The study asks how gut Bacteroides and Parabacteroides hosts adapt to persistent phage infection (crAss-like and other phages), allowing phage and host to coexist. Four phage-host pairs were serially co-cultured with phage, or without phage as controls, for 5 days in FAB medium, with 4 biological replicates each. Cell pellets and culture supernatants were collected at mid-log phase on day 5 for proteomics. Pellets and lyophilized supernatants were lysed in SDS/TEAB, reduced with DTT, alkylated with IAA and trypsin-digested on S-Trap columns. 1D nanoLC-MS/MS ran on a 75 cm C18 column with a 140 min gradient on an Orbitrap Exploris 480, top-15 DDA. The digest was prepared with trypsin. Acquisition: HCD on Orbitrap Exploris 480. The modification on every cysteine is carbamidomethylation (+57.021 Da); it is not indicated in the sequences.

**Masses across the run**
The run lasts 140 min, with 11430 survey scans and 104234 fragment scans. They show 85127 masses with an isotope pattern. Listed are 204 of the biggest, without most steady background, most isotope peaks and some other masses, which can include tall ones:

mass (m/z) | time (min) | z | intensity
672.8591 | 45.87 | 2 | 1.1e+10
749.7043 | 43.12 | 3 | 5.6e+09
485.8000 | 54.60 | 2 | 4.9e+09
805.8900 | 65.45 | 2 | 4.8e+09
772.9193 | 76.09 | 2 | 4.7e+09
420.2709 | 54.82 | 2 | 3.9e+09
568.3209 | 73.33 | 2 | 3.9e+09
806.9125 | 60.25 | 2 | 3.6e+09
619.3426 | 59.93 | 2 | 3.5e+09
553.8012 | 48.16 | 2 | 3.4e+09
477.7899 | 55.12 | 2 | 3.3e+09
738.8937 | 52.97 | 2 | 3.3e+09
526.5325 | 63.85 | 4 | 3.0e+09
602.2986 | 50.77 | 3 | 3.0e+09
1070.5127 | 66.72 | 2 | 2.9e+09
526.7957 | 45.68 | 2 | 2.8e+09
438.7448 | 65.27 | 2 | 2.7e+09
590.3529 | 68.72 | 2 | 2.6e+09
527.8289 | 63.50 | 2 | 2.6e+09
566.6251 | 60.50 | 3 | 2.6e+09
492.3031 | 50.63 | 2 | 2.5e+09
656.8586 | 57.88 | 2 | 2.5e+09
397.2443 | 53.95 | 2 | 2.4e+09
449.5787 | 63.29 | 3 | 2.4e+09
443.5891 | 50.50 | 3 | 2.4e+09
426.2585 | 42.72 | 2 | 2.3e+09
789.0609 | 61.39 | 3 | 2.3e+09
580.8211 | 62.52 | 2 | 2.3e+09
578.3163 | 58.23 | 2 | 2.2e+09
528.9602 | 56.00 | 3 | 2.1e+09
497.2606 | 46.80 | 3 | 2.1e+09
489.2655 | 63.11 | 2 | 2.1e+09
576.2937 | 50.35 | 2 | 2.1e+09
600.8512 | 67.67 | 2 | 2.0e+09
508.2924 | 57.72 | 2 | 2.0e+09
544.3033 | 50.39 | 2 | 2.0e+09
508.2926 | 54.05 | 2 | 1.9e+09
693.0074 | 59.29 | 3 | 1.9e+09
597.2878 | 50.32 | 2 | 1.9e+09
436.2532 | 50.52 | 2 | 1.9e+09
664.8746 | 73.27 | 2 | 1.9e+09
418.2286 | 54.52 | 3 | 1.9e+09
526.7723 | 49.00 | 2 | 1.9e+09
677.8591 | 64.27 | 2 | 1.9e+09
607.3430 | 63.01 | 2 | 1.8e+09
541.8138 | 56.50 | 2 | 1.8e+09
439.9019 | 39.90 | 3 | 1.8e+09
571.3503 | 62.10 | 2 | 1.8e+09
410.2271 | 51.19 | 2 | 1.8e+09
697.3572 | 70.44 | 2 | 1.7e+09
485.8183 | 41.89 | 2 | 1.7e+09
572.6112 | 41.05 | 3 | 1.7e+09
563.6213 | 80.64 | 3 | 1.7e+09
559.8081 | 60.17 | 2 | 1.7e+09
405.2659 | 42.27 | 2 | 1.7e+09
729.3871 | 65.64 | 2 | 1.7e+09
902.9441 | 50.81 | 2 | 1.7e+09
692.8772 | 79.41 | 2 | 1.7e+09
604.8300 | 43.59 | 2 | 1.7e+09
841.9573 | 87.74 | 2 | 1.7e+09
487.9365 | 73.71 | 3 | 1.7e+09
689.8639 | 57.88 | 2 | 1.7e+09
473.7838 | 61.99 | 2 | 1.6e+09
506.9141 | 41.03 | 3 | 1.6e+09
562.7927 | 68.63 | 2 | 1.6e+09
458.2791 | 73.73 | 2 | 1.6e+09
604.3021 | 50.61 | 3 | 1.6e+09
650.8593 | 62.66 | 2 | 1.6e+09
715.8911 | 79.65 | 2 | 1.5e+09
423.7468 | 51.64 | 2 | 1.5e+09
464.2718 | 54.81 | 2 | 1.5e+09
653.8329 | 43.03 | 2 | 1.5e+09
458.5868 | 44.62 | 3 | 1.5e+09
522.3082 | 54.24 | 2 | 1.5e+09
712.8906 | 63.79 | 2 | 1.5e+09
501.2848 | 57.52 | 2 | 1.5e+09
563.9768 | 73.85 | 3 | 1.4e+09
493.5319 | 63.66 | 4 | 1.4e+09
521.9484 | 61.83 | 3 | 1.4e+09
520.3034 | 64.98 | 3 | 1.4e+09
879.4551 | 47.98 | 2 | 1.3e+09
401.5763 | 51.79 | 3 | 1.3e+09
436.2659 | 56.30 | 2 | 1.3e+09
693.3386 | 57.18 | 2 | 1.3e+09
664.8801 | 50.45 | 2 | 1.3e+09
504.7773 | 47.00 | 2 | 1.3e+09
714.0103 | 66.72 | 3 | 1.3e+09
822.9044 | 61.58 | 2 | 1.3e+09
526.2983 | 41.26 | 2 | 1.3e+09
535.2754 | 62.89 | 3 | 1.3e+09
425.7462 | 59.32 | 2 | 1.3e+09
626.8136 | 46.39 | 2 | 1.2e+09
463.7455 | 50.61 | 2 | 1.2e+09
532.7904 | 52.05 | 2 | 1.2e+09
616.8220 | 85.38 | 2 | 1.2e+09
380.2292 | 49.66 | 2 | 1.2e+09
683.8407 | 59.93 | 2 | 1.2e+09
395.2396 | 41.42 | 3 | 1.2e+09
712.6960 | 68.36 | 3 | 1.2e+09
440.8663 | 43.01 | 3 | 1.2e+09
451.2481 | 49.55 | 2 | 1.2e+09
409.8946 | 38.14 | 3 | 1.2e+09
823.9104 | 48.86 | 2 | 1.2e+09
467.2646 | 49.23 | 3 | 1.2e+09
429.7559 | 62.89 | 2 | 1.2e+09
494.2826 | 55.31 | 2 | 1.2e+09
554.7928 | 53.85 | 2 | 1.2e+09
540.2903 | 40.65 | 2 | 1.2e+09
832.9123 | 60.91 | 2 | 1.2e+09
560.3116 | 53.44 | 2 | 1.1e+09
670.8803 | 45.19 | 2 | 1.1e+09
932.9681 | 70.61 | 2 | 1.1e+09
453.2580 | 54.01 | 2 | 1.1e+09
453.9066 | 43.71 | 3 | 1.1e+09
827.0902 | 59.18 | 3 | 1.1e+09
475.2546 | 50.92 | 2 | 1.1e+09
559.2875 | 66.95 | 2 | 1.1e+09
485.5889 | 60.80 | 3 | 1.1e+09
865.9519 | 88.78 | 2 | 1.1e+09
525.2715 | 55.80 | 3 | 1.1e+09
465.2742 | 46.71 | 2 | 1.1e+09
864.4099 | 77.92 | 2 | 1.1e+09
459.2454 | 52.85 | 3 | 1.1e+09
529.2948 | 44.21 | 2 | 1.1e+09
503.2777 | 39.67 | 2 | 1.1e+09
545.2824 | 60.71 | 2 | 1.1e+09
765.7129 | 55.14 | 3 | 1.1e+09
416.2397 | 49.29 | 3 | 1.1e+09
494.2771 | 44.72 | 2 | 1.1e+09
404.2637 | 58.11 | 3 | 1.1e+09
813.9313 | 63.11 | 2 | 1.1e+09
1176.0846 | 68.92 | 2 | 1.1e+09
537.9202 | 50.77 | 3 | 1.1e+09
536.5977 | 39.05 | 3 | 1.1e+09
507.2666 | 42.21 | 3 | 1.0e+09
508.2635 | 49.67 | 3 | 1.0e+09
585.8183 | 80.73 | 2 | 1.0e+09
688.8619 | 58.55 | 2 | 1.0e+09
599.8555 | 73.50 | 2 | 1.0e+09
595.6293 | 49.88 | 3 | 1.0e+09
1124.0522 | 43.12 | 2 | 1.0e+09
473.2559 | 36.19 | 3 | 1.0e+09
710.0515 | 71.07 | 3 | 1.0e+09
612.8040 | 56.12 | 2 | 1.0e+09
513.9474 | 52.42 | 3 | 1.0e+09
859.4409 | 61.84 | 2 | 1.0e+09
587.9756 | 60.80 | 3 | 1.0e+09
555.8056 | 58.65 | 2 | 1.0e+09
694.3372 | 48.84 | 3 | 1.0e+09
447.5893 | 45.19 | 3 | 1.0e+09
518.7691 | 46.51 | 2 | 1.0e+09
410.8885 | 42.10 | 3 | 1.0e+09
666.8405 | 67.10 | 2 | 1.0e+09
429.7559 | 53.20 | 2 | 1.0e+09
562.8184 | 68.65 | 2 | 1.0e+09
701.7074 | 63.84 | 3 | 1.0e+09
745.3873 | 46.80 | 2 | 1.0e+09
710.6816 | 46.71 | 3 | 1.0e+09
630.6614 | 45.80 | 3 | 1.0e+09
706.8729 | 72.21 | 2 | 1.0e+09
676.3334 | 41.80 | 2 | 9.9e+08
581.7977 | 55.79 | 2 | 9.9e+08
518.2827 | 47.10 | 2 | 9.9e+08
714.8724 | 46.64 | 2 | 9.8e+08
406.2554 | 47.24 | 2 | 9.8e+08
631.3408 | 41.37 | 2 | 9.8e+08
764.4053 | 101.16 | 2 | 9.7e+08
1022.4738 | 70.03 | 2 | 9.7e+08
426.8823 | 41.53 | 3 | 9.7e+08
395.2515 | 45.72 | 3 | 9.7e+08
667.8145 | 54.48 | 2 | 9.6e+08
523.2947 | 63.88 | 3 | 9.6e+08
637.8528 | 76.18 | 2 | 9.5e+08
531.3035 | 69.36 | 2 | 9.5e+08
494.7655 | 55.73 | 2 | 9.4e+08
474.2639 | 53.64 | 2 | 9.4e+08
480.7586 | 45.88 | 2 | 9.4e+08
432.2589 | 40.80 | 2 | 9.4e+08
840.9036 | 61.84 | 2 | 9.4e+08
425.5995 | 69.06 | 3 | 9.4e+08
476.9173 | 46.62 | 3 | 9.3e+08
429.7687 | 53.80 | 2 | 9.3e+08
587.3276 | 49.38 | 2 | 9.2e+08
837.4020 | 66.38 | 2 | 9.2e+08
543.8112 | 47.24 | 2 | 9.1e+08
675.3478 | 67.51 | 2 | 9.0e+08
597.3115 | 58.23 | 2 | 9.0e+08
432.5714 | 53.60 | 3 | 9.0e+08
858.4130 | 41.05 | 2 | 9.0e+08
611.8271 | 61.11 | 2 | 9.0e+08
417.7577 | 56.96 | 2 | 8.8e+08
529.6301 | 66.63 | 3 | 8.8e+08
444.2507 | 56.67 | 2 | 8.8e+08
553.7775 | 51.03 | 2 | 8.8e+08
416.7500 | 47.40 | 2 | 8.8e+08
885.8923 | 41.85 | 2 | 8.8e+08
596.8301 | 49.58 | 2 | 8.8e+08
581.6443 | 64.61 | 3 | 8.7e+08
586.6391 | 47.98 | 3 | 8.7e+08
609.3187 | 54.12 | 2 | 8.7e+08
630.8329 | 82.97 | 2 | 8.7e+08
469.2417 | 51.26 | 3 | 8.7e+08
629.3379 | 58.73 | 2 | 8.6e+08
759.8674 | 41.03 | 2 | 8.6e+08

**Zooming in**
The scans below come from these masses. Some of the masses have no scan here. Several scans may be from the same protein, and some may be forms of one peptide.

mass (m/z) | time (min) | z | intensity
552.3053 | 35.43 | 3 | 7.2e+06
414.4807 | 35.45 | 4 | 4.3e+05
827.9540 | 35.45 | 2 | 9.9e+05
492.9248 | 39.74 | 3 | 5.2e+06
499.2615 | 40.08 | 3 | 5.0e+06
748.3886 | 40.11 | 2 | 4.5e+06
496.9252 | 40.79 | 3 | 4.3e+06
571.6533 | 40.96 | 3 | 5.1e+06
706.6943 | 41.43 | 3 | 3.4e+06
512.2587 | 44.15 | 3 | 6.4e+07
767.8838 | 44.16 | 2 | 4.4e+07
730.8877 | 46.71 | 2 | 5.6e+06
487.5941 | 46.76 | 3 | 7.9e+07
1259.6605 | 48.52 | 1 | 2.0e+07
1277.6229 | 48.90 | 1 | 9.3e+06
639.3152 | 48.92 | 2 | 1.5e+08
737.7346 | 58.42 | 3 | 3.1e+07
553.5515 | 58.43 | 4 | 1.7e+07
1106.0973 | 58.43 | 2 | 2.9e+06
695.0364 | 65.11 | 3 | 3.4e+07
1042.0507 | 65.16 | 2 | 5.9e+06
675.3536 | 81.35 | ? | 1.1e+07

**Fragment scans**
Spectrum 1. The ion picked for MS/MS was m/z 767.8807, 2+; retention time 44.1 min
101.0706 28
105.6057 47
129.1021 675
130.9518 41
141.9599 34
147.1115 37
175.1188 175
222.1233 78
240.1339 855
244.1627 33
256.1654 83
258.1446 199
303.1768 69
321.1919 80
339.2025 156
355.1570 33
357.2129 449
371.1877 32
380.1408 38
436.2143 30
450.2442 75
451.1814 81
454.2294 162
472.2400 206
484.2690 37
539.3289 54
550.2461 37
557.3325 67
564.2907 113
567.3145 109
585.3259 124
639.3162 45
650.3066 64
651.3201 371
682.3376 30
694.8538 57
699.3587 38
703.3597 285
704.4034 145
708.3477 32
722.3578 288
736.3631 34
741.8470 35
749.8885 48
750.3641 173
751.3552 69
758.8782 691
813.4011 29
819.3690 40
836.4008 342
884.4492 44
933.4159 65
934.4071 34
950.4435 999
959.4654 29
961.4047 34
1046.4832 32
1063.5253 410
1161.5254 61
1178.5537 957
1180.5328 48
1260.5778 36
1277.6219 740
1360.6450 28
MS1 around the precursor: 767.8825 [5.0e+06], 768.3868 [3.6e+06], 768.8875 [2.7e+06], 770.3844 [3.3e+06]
Leading candidate: EKVDINNASNFQR [secure, 99%]
Annotation: y1 +R = 175.12; y2 +Q = 303.18; y3 +F = 450.24; y4 +N = 564.29; y5 +S = 651.32; y6 +A = 722.36; y7 +N = 836.40; y8 +N = 950.44; y9 +I = 1063.53; y10 +D = 1178.55; y11 +V = 1277.62; y11(2+) = 639.32; y12(2+) +K = 703.36; b2 +EK = 258.14; b3 +V = 357.21; b4 +D = 472.24; b5 +I = 585.33; b8 +NNA = 884.45; b12 = 1360.65; y7-NH3 = 819.37; y8-NH3 = 933.42; y10-NH3 = 1161.53; y12-NH3(2+) = 694.85; b2-H2O = 240.13; b3-H2O = 339.20; b4-H2O = 454.23; b5-H2O = 567.31; b6-NH3 = 682.34; a5 = 557.33; p-H2O(2+) = 758.88; immonium Q = 101.07

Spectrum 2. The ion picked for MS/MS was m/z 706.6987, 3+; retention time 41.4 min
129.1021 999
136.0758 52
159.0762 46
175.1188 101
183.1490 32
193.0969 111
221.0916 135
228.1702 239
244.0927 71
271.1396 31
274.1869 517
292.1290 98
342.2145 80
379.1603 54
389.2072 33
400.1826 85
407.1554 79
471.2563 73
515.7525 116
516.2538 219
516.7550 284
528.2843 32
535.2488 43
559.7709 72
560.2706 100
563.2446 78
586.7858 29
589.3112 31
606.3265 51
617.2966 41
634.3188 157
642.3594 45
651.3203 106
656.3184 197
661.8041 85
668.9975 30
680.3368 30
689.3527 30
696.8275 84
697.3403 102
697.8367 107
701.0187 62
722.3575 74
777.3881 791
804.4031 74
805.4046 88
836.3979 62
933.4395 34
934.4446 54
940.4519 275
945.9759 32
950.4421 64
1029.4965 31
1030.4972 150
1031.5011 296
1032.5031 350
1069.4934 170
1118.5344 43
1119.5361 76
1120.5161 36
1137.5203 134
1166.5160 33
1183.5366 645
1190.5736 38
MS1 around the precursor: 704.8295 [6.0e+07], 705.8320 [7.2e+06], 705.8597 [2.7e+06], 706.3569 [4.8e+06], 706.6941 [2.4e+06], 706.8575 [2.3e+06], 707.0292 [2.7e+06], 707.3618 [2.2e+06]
Against scan 1, the neutral mass is about 583.33 Da heavier. The peaks in common include that scan's y1, y5, y6, y7 and y8.
Leading candidate: INNNKEKVDINNASNFQR [probable, 90%]
Annotation: y1 +R = 175.12; y5 = 651.32; y6 +A = 722.36; y7 +N = 836.40; y8 +N = 950.44; y16(2+) = 945.98; y17(3+) +N = 669.00; p-NH3(3+) = 701.02
Further peaks fit a co-eluting peptide: VKNEYPQYDVR/2 at m/z 705.85, with b2 = 228.17; y2 = 274.19; b3 = 342.21; b4 = 471.26; b5 = 634.32; y5 = 680.34; y6 = 777.39; y7 = 940.45; y8 = 1069.49; b9 = 1137.52; y9 = 1183.54

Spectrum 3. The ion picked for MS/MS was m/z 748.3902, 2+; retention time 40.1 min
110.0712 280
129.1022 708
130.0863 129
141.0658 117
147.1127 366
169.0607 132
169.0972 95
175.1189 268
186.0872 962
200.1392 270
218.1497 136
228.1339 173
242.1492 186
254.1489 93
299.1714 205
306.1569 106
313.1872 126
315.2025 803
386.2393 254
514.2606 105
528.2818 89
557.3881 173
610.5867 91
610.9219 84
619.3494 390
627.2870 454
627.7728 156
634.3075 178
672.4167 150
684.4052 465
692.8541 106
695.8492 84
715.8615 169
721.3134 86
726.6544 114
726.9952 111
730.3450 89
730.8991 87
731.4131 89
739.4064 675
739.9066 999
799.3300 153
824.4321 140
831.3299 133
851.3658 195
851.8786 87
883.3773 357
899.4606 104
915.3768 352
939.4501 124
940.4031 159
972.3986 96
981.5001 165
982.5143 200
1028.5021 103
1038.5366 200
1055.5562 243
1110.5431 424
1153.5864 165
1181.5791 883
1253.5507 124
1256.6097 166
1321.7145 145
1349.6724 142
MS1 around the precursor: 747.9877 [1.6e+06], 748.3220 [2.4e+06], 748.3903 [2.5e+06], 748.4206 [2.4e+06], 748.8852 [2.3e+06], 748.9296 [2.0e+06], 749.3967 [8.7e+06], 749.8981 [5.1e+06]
Leading candidate: EEVRPAVAEEAPAK [secure, 99%]
Annotation: y1 +K = 147.11; y2 +A = 218.15; y3 +P = 315.20; y4 +A = 386.24; y10 = 982.51; y12(2+) +VR = 619.35; b4 = 514.26; b9 = 981.50; b10 +E = 1110.54; b11 +A = 1181.58; b13 +PA = 1349.67; y1-H2O = 129.10; y1-NH3 = 130.09; y2-H2O = 200.14; a11 = 1153.59
Further peaks fit a co-eluting peptide: LQAKPNGDDRLLR/2 at m/z 748.42, with y1 = 175.12; b2 = 242.15; b3 = 313.19; y4 = 557.39; y5 = 672.42; b9 = 939.45; y9 = 1055.56; b12 = 1321.71

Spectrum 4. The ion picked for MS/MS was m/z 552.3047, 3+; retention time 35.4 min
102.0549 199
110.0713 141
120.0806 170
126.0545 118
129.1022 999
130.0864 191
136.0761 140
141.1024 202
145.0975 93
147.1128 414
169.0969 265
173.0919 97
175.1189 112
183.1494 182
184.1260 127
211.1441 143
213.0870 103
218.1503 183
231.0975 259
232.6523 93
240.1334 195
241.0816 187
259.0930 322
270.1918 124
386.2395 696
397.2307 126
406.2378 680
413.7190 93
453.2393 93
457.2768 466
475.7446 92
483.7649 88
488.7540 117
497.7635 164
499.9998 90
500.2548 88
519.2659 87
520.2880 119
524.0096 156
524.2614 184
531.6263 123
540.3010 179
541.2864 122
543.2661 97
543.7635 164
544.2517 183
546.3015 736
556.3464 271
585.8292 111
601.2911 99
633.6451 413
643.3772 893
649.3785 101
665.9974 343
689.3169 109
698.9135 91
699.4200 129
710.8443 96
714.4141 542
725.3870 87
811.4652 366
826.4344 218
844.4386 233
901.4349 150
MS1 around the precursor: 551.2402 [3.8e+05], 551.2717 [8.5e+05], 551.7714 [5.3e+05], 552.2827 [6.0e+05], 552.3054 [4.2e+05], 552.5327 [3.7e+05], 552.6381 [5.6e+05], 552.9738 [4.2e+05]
Leading candidate: EEVKKETPASVAPAAK [secure, 99%]
Annotation: y1 +K = 147.11; y2 +A = 218.15; y3(2+) +A = 145.10; y4 +P = 386.24; y5 +A = 457.28; y6 +V = 556.35; y7 +S = 643.38; y8 +A = 714.41; y9 +P = 811.47; y9(2+) = 406.24; y13(2+) = 649.38; y14(2+) +V = 698.91; b2 +EE = 259.09; b7 = 844.44; y1-H2O = 129.10; y1-NH3 = 130.09; y9-H2O(2+) = 397.23; b2-H2O = 241.08; b6-H2O = 725.39; b7-H2O = 826.43; b7-H2O(2+) = 413.72; b9-H2O(2+) = 497.76; a1 = 102.05; a2 = 231.10; p-H2O(3+) = 546.30; internal-PA-CO = 141.10; internal-PA = 169.10; internal-APA = 240.13; y14(2+) 13C = 699.42

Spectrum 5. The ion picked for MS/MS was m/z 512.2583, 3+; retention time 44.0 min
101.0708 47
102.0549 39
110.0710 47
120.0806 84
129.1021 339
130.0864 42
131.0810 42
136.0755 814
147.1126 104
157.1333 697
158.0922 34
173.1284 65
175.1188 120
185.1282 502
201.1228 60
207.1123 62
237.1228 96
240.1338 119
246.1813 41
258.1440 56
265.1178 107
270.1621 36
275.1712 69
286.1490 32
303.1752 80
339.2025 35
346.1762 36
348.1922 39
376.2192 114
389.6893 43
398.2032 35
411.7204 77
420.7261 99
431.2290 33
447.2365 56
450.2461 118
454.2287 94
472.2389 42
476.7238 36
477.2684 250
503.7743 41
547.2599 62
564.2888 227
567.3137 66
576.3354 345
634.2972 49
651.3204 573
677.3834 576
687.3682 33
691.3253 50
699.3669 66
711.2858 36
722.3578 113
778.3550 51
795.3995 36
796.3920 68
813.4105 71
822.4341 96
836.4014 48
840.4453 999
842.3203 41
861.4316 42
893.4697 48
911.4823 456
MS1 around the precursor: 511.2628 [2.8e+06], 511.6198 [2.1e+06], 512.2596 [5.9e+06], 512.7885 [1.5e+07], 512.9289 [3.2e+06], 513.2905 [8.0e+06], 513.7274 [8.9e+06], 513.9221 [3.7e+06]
Same neutral mass as scan 1, at another charge and at about the same time. Shared peaks include scan 1's b4, y1, y2, y3, y4, y5, y6 and y7.
Leading candidate: EKVDINNASNFQR [secure, 99%]
Annotation: y1 +R = 175.12; y2 +Q = 303.18; y3 +F = 450.25; y4 +N = 564.29; y5 +S = 651.32; y6 +A = 722.36; y7 +N = 836.40; b2 +EK = 258.14; b4 +VD = 472.24; b6 +IN = 699.37; b7 +N = 813.41; y1-NH3 = 158.09; y2-NH3 = 286.15; y4-NH3 = 547.26; y5-NH3 = 634.30; b2-H2O = 240.13; b3-H2O = 339.20; b4-H2O = 454.23; b5-H2O = 567.31; b7-H2O = 795.40; b7-H2O(2+) = 398.20; a1 = 102.05; immonium Q = 101.07; immonium F = 120.08
Further peaks fit a co-eluting peptide: LAYTVTTQK/2 at m/z 512.79, with y1 = 147.11; b2 = 185.13; y2 = 275.17; b3 = 348.19; y3 = 376.22; y4 = 477.27; y5 = 576.34; y6 = 677.38; y7 = 840.45; y8 = 911.48

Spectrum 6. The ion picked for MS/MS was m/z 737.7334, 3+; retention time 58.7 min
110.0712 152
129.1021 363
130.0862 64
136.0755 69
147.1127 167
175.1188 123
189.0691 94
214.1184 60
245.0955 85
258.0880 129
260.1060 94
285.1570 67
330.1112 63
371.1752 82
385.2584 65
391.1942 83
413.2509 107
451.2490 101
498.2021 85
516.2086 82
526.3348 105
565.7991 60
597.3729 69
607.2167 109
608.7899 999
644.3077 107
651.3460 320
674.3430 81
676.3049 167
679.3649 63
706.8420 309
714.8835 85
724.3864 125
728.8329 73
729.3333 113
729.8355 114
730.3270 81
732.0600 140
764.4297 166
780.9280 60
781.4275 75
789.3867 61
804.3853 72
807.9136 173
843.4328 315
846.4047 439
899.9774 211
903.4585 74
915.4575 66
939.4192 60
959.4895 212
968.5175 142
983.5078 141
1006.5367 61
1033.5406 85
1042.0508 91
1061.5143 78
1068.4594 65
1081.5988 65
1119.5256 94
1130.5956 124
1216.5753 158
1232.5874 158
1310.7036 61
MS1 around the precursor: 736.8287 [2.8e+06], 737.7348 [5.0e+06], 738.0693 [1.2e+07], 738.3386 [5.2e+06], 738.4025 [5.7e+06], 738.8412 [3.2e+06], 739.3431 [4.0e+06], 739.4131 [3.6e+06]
Leading candidate: KANVIAGEAGGITQHIGAYNVK [secure, 99%]
Annotation: y1 +K = 147.11; y6 = 651.35; y7 +I = 764.43; y8(2+) +H = 451.25; y10 +TQ = 1130.60; y10(2+) = 565.80; y13(2+) +GGI = 679.36; y14(2+) +A = 714.88; y16(2+) +GE = 807.91; y17(2+) +A = 843.43; y18(2+) +I = 899.98; y20(2+) +NV = 1006.54; y21(2+) +A = 1042.05; b4 = 413.25; b5 +I = 526.33; b6 +A = 597.37; b11 = 968.52; b12 +I = 1081.60; b14 +TQ = 1310.70; b15(2+) +H = 724.39; b16(2+) +I = 780.93; b20(2+) = 983.51; y1-H2O = 129.10; y1-NH3 = 130.09; y21-NH3(2+) = 1033.54; a4 = 385.26; p-NH3(3+) = 732.06; internal-ANV = 285.16; immonium H = 110.07; immonium Y = 136.08; b16(2+) 13C = 781.43
Further peaks fit a co-eluting peptide: MGAPCIGINDSGGAR/2 at m/z 738.34, with y1 = 175.12; b2 = 189.07; b3 = 260.11; y7 = 676.30; y8 = 789.39; y9 = 846.40; y10 = 959.49; y11 = 1119.53; y12 = 1216.58

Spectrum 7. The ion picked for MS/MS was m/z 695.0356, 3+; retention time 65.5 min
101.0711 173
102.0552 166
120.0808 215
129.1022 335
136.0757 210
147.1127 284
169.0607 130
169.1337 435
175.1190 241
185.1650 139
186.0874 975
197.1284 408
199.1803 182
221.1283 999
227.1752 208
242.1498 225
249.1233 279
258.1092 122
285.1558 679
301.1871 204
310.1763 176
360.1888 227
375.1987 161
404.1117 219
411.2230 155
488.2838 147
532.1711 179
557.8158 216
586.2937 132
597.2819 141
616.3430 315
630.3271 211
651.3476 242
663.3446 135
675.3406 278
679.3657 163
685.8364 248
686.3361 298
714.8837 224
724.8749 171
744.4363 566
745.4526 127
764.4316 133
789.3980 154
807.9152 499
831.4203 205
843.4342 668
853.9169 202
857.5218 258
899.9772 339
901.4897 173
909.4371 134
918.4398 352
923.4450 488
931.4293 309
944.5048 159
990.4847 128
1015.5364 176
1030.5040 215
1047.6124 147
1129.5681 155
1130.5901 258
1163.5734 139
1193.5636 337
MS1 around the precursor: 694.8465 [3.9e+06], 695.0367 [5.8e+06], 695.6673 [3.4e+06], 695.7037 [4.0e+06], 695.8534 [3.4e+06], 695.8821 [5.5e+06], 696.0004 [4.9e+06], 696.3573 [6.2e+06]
Relative to scan 6, the neutral mass is about 128.09 Da lighter. The peaks in common include that scan's y6, y7, y10, y13(2+), y14(2+), y16(2+), y17(2+) and y18(2+). Shifted by that mass: that scan's b4 to 285.16 (b3 here).
Leading candidate: ANVIAGEAGGITQHIGAYNVK [secure, 99%]
Annotation: y1 +K = 147.11; y6 = 651.35; y7 +I = 764.43; y8 +H = 901.49; y10 +TQ = 1130.59; y13(2+) +GGI = 679.37; y14(2+) +A = 714.88; y16(2+) +GE = 807.92; y17(2+) +A = 843.43; y18(2+) +I = 899.98; b2 +AN = 186.09; b3 +V = 285.16; y1-H2O = 129.10; b2-NH3 = 169.06; internal-IAG = 242.15; internal-AGE = 258.11; immonium Q = 101.07; immonium E = 102.06; immonium Y = 136.08

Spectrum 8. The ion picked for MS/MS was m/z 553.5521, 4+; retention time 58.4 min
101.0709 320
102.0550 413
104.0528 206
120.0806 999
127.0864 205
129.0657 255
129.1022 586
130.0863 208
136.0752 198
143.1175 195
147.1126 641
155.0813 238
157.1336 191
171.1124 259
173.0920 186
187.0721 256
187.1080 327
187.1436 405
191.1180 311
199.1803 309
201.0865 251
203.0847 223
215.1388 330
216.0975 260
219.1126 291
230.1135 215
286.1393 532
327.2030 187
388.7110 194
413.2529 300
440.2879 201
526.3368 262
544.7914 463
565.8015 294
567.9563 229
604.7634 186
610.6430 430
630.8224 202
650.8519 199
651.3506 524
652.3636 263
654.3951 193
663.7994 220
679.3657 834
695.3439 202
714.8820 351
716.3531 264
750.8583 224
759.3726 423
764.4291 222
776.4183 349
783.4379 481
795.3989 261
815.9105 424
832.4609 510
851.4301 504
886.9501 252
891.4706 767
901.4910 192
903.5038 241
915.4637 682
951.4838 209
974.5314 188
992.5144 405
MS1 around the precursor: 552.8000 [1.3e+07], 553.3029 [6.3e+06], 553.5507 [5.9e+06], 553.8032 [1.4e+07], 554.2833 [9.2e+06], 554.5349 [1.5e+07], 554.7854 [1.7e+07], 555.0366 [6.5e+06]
The same neutral mass as scan 6, at another charge and at about the same time. Shared peaks include that scan's b4, b5, y1, y6, y7, y10(2+), y13(2+) and y14(2+).
Leading candidate: KANVIAGEAGGITQHIGAYNVK [secure, 99%]
Annotation: y1 +K = 147.11; y6 = 651.35; y7 +I = 764.43; y8 +H = 901.49; y10(2+) +TQ = 565.80; y12(2+) +GI = 650.85; y13(2+) +G = 679.37; y14(2+) +A = 714.88; b4 = 413.25; b5 +I = 526.34; b7 +AG = 654.40; b8 +E = 783.44; y1-H2O = 129.10; y1-NH3 = 130.09; y18-NH3(2+) = 891.47; b11-NH3 = 951.48; internal-NVI = 327.20; immonium Q = 101.07; immonium E = 102.06; immonium Y = 136.08

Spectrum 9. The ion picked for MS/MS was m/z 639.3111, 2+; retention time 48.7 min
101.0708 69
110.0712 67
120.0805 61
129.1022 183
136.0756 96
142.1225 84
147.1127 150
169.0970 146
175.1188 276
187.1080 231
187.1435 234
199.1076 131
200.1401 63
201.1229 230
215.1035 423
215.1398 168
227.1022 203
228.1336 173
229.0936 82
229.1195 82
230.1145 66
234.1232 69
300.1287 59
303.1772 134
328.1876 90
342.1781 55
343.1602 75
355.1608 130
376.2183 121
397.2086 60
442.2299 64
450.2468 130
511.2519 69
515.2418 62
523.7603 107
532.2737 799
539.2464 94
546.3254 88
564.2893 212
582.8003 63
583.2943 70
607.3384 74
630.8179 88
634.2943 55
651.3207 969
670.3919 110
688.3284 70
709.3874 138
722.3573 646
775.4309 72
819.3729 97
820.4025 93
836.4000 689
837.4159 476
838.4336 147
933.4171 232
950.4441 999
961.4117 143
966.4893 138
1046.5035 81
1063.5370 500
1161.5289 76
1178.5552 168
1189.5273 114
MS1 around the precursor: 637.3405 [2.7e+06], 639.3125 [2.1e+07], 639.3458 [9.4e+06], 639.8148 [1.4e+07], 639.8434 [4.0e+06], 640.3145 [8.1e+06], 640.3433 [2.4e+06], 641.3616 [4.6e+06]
Compared with scan 1, the neutral mass is about 257.14 Da lighter. Recurring here: scan 1's y3, y4, y5, y6, y7, y8, y9 and y10. Shifted by that mass: that scan's b4 to 215.10 (b2 here), b5 to 328.19 (b3 here).
Leading candidate: VDINNASNFQR [probable, 90%]
Annotation: y1 +R = 175.12; y2 +Q = 303.18; y3 +F = 450.25; y4 +N = 564.29; y5 +S = 651.32; y6 +A = 722.36; y7 +N = 836.40; y8 +N = 950.44; y9 +I = 1063.54; y9(2+) = 532.27; y10 +D = 1178.56; b2 +VD = 215.10; b3 +I = 328.19; b4 +N = 442.23; y5-NH3 = 634.29; y7-NH3 = 819.37; y8-NH3 = 933.42; y9-NH3 = 1046.50; y9-NH3(2+) = 523.76; y10-NH3 = 1161.53; b5-NH3 = 539.25; a2 = 187.11; internal-IN-CO = 200.14; internal-DI-CO = 201.12; internal-IN = 228.13; internal-NN = 229.09; internal-DI = 229.12; internal-NNA = 300.13; internal-INN = 342.18; internal-DIN = 343.16; immonium Q = 101.07; immonium F = 120.08
Further peaks fit a co-eluting peptide: LTPEQYAVTQK/2 at m/z 639.34, with y1 = 147.11; b2 = 215.14; y3 = 376.22; y5 = 546.33; y6 = 709.39; y8 = 966.49

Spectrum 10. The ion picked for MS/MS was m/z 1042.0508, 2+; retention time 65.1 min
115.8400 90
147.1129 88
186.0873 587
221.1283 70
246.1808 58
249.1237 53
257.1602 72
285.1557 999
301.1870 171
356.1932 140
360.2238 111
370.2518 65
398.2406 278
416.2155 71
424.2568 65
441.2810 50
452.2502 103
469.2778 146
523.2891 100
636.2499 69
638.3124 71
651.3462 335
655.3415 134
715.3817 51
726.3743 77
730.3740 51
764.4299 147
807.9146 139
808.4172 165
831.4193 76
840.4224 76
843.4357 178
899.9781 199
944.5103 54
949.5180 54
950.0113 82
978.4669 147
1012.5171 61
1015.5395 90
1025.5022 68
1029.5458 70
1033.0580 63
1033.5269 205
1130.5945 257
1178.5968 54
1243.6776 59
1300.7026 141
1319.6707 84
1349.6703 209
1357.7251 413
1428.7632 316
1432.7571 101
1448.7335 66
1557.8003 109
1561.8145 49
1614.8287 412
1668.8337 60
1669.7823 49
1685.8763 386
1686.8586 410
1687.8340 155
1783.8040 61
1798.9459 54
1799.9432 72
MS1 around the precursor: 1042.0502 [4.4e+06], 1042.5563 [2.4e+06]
The same neutral mass as scan 7, in a different charge state and at about the same time. The peaks in common include scan 7's b3, y1, y6, y7, y10, y16(2+), y17(2+) and y18(2+).
Leading candidate: ANVIAGEAGGITQHIGAYNVK [secure, 99%]
Annotation: y1 +K = 147.11; y2 +V = 246.18; y3 +N = 360.22; y4 +Y = 523.29; y6 +GA = 651.35; y7 +I = 764.43; y9 +QH = 1029.55; y10 +T = 1130.59; y11 +I = 1243.68; y12 +G = 1300.70; y13 +G = 1357.73; y14 +A = 1428.76; y15 +E = 1557.80; y16 +G = 1614.83; y16(2+) = 807.91; y17 +A = 1685.88; y17(2+) = 843.44; y18 +I = 1798.95; y18(2+) = 899.98; y19(2+) +V = 949.52; b2 +AN = 186.09; b3 +V = 285.16; b4 +I = 398.24; b5 +A = 469.28; b7 +GE = 655.34; b8 +A = 726.37; b10 +GG = 840.42; b14 = 1319.67; b15 +I = 1432.76; y9-NH3 = 1012.52; y17-NH3 = 1668.83; b5-NH3 = 452.25; b7-NH3 = 638.31; a3 = 257.16; a5 = 441.28; y16(2+) 13C = 808.42; y19(2+) 13C = 950.01; y18 13C = 1799.94

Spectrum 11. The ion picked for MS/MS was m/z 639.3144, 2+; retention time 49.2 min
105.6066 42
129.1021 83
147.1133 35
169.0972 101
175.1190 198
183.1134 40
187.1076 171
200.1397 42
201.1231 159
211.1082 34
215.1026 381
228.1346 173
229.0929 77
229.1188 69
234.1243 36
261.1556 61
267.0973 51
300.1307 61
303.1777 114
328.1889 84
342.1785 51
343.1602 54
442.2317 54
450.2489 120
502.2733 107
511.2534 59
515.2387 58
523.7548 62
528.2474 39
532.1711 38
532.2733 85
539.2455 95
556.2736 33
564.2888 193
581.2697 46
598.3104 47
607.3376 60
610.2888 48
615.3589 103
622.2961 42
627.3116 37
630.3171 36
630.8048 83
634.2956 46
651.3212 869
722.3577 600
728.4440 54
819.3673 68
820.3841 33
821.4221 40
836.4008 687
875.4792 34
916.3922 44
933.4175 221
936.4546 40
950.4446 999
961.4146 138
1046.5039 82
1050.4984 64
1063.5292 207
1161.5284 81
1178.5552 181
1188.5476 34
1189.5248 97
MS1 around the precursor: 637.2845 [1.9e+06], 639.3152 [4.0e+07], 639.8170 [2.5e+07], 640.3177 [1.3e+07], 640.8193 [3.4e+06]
The same precursor as scan 9 and at about the same time. Shared peaks include that scan's y4, y5, y6, y7, y8, y9, y9(2+) and y10.
Leading candidate: VDINNASNFQR [secure, 99%]
Annotation: y1 +R = 175.12; y2 +Q = 303.18; y3 +F = 450.25; y4 +N = 564.29; y5 +S = 651.32; y6 +A = 722.36; y7 +N = 836.40; y8 +N = 950.44; y9 +I = 1063.53; y9(2+) = 532.27; y10 +D = 1178.56; b2 +VD = 215.10; b3 +I = 328.19; b4 +N = 442.23; b5 +N = 556.27; b6 +A = 627.31; y5-NH3 = 634.30; y7-NH3 = 819.37; y8-NH3 = 933.42; y9-NH3 = 1046.50; y9-NH3(2+) = 523.75; y10-NH3 = 1161.53; y10-NH3(2+) = 581.27; b5-NH3 = 539.25; b6-NH3 = 610.29; a2 = 187.11; p-NH3(2+) = 630.80; internal-IN-CO = 200.14; internal-DI-CO = 201.12; internal-IN = 228.13; internal-NN = 229.09; internal-DI = 229.12; internal-NNA = 300.13; internal-INN = 342.18; internal-DIN = 343.16

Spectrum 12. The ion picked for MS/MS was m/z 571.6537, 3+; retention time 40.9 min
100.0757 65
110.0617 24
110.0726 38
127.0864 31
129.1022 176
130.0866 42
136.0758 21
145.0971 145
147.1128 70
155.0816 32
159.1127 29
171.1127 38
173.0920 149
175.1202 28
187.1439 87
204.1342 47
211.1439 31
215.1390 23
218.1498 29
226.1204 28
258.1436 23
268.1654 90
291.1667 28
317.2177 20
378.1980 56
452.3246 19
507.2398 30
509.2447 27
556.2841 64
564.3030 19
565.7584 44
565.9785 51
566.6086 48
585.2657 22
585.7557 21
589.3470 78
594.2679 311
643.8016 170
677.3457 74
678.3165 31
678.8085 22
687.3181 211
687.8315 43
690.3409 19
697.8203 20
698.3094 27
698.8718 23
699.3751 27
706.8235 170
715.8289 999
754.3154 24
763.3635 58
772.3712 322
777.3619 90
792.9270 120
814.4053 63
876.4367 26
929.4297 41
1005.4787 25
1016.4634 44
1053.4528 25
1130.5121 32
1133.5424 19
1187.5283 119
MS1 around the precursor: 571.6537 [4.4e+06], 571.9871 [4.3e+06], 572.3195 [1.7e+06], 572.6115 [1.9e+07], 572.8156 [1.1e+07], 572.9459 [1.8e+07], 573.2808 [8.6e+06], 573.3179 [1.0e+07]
Leading candidate: KPIIKQEVSEEDVAK [probable, 90%]
Annotation: y1 +K = 147.11; y2 +A = 218.15; y3 +V = 317.22; y3(2+) = 159.11; y6 +EED = 690.34; y7 +S = 777.36; y8 +V = 876.44; y9 +E = 1005.48; y10 +Q = 1133.54; y14(2+) = 792.93; b4 = 452.32; b12(2+) = 698.87; y1-H2O = 129.10; y1-NH3 = 130.09; p-NH3(3+) = 565.98; b12(2+) 13C = 699.38
Further peaks fit a co-eluting peptide: ATIGSVGNSDHGLESSGK/3 at m/z 572.61, with b2 = 173.09; y2 = 204.13; y3 = 291.17; y4 = 378.20; y5 = 507.24; y7 = 677.35; y8 = 814.41; y9 = 929.43; y10 = 1016.46; y11 = 1130.51; y12 = 1187.53

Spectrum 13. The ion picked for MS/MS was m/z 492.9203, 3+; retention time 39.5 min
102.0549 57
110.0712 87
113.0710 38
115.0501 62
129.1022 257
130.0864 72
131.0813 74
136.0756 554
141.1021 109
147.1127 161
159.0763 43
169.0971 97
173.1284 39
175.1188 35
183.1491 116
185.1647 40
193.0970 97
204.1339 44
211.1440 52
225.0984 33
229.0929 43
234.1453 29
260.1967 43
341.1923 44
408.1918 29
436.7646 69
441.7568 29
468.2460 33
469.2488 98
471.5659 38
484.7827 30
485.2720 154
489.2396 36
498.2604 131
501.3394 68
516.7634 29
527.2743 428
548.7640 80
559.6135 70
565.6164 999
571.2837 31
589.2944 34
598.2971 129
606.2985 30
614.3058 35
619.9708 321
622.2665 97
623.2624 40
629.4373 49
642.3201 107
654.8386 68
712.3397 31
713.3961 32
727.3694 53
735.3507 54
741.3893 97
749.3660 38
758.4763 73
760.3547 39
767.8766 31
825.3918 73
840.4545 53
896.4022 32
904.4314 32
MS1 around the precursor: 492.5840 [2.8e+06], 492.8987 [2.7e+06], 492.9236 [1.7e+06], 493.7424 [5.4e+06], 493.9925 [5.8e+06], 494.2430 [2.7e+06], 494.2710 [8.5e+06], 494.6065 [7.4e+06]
Leading candidate: APIVTVM(ox)GHVDHGK [probable, 90%]
Annotation: y1 +K = 147.11; y2 +G = 204.13; y3 +H = 341.19; y7 = 749.37; y8 +M(ox) = 896.40; y10(2+) +TV = 548.76; y11(2+) +V = 598.30; y12(2+) +I = 654.84; y13(3+) +P = 469.25; b2 +AP = 169.10; y1-H2O = 129.10; y1-NH3 = 130.09; y10-CH4SO(2+) = 516.76; y11-H2O(2+) = 589.29; a2 = 141.10; immonium H = 110.07

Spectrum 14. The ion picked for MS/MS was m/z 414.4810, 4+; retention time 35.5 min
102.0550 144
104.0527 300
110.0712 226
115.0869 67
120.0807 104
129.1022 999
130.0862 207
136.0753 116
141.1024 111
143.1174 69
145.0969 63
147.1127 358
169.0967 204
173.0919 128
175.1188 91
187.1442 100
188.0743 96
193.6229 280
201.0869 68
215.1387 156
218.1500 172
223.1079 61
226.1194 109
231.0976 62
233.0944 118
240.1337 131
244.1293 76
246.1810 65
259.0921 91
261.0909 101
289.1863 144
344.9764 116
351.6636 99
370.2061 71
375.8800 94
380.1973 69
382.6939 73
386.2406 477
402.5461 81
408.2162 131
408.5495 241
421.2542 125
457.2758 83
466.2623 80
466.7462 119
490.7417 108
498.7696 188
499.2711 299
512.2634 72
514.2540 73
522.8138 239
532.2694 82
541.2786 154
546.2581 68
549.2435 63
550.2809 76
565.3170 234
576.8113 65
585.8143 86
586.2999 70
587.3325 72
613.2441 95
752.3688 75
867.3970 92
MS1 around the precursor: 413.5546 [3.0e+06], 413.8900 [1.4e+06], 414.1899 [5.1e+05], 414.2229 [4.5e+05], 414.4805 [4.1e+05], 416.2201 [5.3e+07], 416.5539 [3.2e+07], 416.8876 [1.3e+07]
The same neutral mass as scan 4, at another charge and at about the same time. Shared peaks include that scan's b2, y1, y2, y3(2+), y4 and y5.
Leading candidate: EEVKKETPASVAPAAK [probable, 90%]
Annotation: y1 +K = 147.11; y2 +A = 218.15; y3 +A = 289.19; y3(2+) = 145.10; y4 +P = 386.24; y4(2+) = 193.62; y5 +A = 457.28; b2 +EE = 259.09; b10(2+) = 550.28; y1-H2O = 129.10; y1-NH3 = 130.09; y12-NH3(2+) = 576.81; b10-H2O(2+) = 541.28; a1 = 102.06; a2 = 231.10; internal-APA = 240.13

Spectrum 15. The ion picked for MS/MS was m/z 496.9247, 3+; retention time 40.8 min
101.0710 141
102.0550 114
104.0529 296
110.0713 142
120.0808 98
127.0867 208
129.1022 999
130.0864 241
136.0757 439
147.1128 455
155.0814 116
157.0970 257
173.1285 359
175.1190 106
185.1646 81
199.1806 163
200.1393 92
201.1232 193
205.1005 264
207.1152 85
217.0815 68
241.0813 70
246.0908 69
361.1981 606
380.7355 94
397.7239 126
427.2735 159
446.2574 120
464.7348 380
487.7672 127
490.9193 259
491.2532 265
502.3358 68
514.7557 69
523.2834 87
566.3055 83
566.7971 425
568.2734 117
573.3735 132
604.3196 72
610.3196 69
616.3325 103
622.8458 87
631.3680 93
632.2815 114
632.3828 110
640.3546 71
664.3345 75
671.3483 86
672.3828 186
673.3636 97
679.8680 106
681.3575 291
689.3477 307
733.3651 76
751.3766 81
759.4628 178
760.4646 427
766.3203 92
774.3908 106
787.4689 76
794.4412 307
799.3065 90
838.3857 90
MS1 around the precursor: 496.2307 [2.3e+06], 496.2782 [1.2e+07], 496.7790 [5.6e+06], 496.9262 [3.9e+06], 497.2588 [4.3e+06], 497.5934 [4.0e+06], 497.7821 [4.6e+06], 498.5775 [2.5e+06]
Leading candidate: QEVSEEDVAKQVK [secure, 99%]
Annotation: y1 +K = 147.11; y4 +KQV = 502.34; y5 +A = 573.37; y7 +DV = 787.47; y9(2+) +EE = 523.28; y10(2+) +S = 566.80; y11(2+) +V = 616.33; y1-H2O = 129.10; y1-NH3 = 130.09; b2-NH3 = 241.08; b7-H2O = 799.31; a1 = 101.07; p-H2O(3+) = 490.92; p-NH3(3+) = 491.25; immonium E = 102.06

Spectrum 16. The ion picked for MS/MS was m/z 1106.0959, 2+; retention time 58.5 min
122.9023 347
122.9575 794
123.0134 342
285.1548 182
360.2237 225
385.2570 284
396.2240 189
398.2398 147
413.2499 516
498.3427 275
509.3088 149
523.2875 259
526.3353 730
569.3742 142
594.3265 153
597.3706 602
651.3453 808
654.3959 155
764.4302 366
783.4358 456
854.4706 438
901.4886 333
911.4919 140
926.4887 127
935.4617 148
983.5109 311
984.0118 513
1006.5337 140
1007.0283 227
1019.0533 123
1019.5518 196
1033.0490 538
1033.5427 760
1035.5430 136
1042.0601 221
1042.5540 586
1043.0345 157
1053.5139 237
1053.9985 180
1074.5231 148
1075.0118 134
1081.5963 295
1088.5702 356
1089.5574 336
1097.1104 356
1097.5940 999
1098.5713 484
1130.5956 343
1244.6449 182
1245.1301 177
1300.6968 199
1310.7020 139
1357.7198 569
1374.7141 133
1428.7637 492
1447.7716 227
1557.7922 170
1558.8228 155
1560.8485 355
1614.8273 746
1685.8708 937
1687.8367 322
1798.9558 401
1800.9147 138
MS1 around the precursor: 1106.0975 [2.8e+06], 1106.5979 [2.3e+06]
Same neutral mass as scan 6, at another charge and at about the same time. Recurring here: that scan's b12, b14, b20(2+), y6, y7, y10, y20(2+) and y21(2+).
Leading candidate: KANVIAGEAGGITQHIGAYNVK [secure, 99%]
Annotation: y3 +NVK = 360.22; y4 +Y = 523.29; y5 +A = 594.33; y6 +G = 651.35; y7 +I = 764.43; y8 +H = 901.49; y10 +TQ = 1130.60; y12 +GI = 1300.70; y13 +G = 1357.72; y14 +A = 1428.76; y15 +E = 1557.79; y16 +G = 1614.83; y17 +A = 1685.87; y18 +I = 1798.96; y20(2+) +NV = 1006.53; y21(2+) +A = 1042.06; b4 = 413.25; b5 +I = 526.34; b6 +A = 597.37; b7 +G = 654.40; b8 +E = 783.44; b9 +A = 854.47; b10 +G = 911.49; b12 +GI = 1081.60; b14 +TQ = 1310.70; b15 +H = 1447.77; b16 +I = 1560.85; b19(2+) +GAY = 926.49; b20(2+) +N = 983.51; b21(2+) +V = 1033.05; y21-NH3(2+) = 1033.54; b4-NH3 = 396.22; b5-NH3 = 509.31; a4 = 385.26; a5 = 498.34; a6 = 569.37; p-NH3(2+) = 1097.59; internal-ANV = 285.15; internal-ANVI = 398.24; b20(2+) 13C = 984.01; y20(2+) 13C = 1007.03

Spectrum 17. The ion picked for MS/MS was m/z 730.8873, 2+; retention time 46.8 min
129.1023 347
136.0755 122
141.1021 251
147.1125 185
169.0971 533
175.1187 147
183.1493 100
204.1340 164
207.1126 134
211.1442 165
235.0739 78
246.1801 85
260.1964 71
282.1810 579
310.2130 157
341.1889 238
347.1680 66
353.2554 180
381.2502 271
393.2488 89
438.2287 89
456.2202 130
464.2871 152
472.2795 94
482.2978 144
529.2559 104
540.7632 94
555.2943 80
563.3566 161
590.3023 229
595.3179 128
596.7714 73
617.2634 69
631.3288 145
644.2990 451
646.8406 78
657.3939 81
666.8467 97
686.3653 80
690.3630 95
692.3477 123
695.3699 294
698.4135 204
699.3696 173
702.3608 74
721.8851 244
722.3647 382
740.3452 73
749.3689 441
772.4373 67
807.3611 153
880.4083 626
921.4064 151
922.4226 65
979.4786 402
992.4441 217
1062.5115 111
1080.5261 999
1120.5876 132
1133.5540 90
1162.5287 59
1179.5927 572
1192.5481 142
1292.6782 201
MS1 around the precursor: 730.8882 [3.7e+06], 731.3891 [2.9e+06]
Compared with scan 13, this peptide measures about 15.98 Da lighter. Shared peaks include that scan's b2, y1, y2 and y7. Shifted by that mass, divided by the ion's charge: scan 13's y8 to 880.41, y10(2+) to 540.76, y11(2+) to 590.30, y12(2+) to 646.84.
Leading candidate: APIVTVMGHVDHGK [secure, 99%]
Annotation: y1 +K = 147.11; y2 +G = 204.13; y4 +DH = 456.22; y5 +V = 555.29; y6 +H = 692.35; y7 +G = 749.37; y8 +M = 880.41; y9 +V = 979.48; y10 +T = 1080.53; y10(2+) = 540.76; y11 +V = 1179.59; y11(2+) = 590.30; y12 +I = 1292.68; y12(2+) = 646.84; y13(2+) +P = 695.37; b2 +AP = 169.10; b3 +I = 282.18; b4 +V = 381.25; b5 +T = 482.30; b11 = 1120.59; y1-H2O = 129.10; y10-H2O = 1062.51; y13-H2O(2+) = 686.37; b5-H2O = 464.29; b6-H2O = 563.36; a2 = 141.10; a4 = 353.26; p-H2O(2+) = 721.89; internal-PI-CO = 183.15; internal-PI = 211.14; internal-PIV = 310.21

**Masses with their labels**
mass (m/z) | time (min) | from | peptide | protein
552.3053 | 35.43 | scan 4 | EEVKKETPASVAPAAK | infB
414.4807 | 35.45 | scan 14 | EEVKKETPASVAPAAK | infB
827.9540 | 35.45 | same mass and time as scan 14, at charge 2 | EEVKKETPASVAPAAK | infB
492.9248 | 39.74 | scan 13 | APIVTVM(ox)GHVDHGK | infB
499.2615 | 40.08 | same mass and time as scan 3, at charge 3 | EEVRPAVAEEAPAK | infB
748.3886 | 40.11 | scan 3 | EEVRPAVAEEAPAK | infB
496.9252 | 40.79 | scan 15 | QEVSEEDVAKQVK | infB
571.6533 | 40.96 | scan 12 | KPIIKQEVSEEDVAK | infB
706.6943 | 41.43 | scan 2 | INNNKEKVDINNASNFQR | infB
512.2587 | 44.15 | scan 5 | EKVDINNASNFQR | infB
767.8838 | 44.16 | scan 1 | EKVDINNASNFQR | infB
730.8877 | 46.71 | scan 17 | APIVTVMGHVDHGK | infB
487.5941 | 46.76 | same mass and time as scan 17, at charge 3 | APIVTVMGHVDHGK | infB
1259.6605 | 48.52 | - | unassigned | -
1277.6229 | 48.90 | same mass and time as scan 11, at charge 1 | VDINNASNFQR | infB
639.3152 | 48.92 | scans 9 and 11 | VDINNASNFQR | infB
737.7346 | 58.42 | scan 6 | KANVIAGEAGGITQHIGAYNVK | infB
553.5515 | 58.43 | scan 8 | KANVIAGEAGGITQHIGAYNVK | infB
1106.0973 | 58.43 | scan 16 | KANVIAGEAGGITQHIGAYNVK | infB
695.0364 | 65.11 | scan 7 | ANVIAGEAGGITQHIGAYNVK | infB
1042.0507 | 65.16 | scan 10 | ANVIAGEAGGITQHIGAYNVK | infB
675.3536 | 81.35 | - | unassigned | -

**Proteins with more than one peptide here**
- Scans 1, 2, 3, 4, 5, 6, 7, 8, 9, 10, 11, 12, 13, 14, 15, 16 and 17: 10 peptides of Translation initiation factor IF-2 (infB, A0AAQ0LRA3, Bacteroides intestinalis). These scans cover residues 202-231, 326-343, 389-406, 529-542 and 551-572 of its 1028 residues.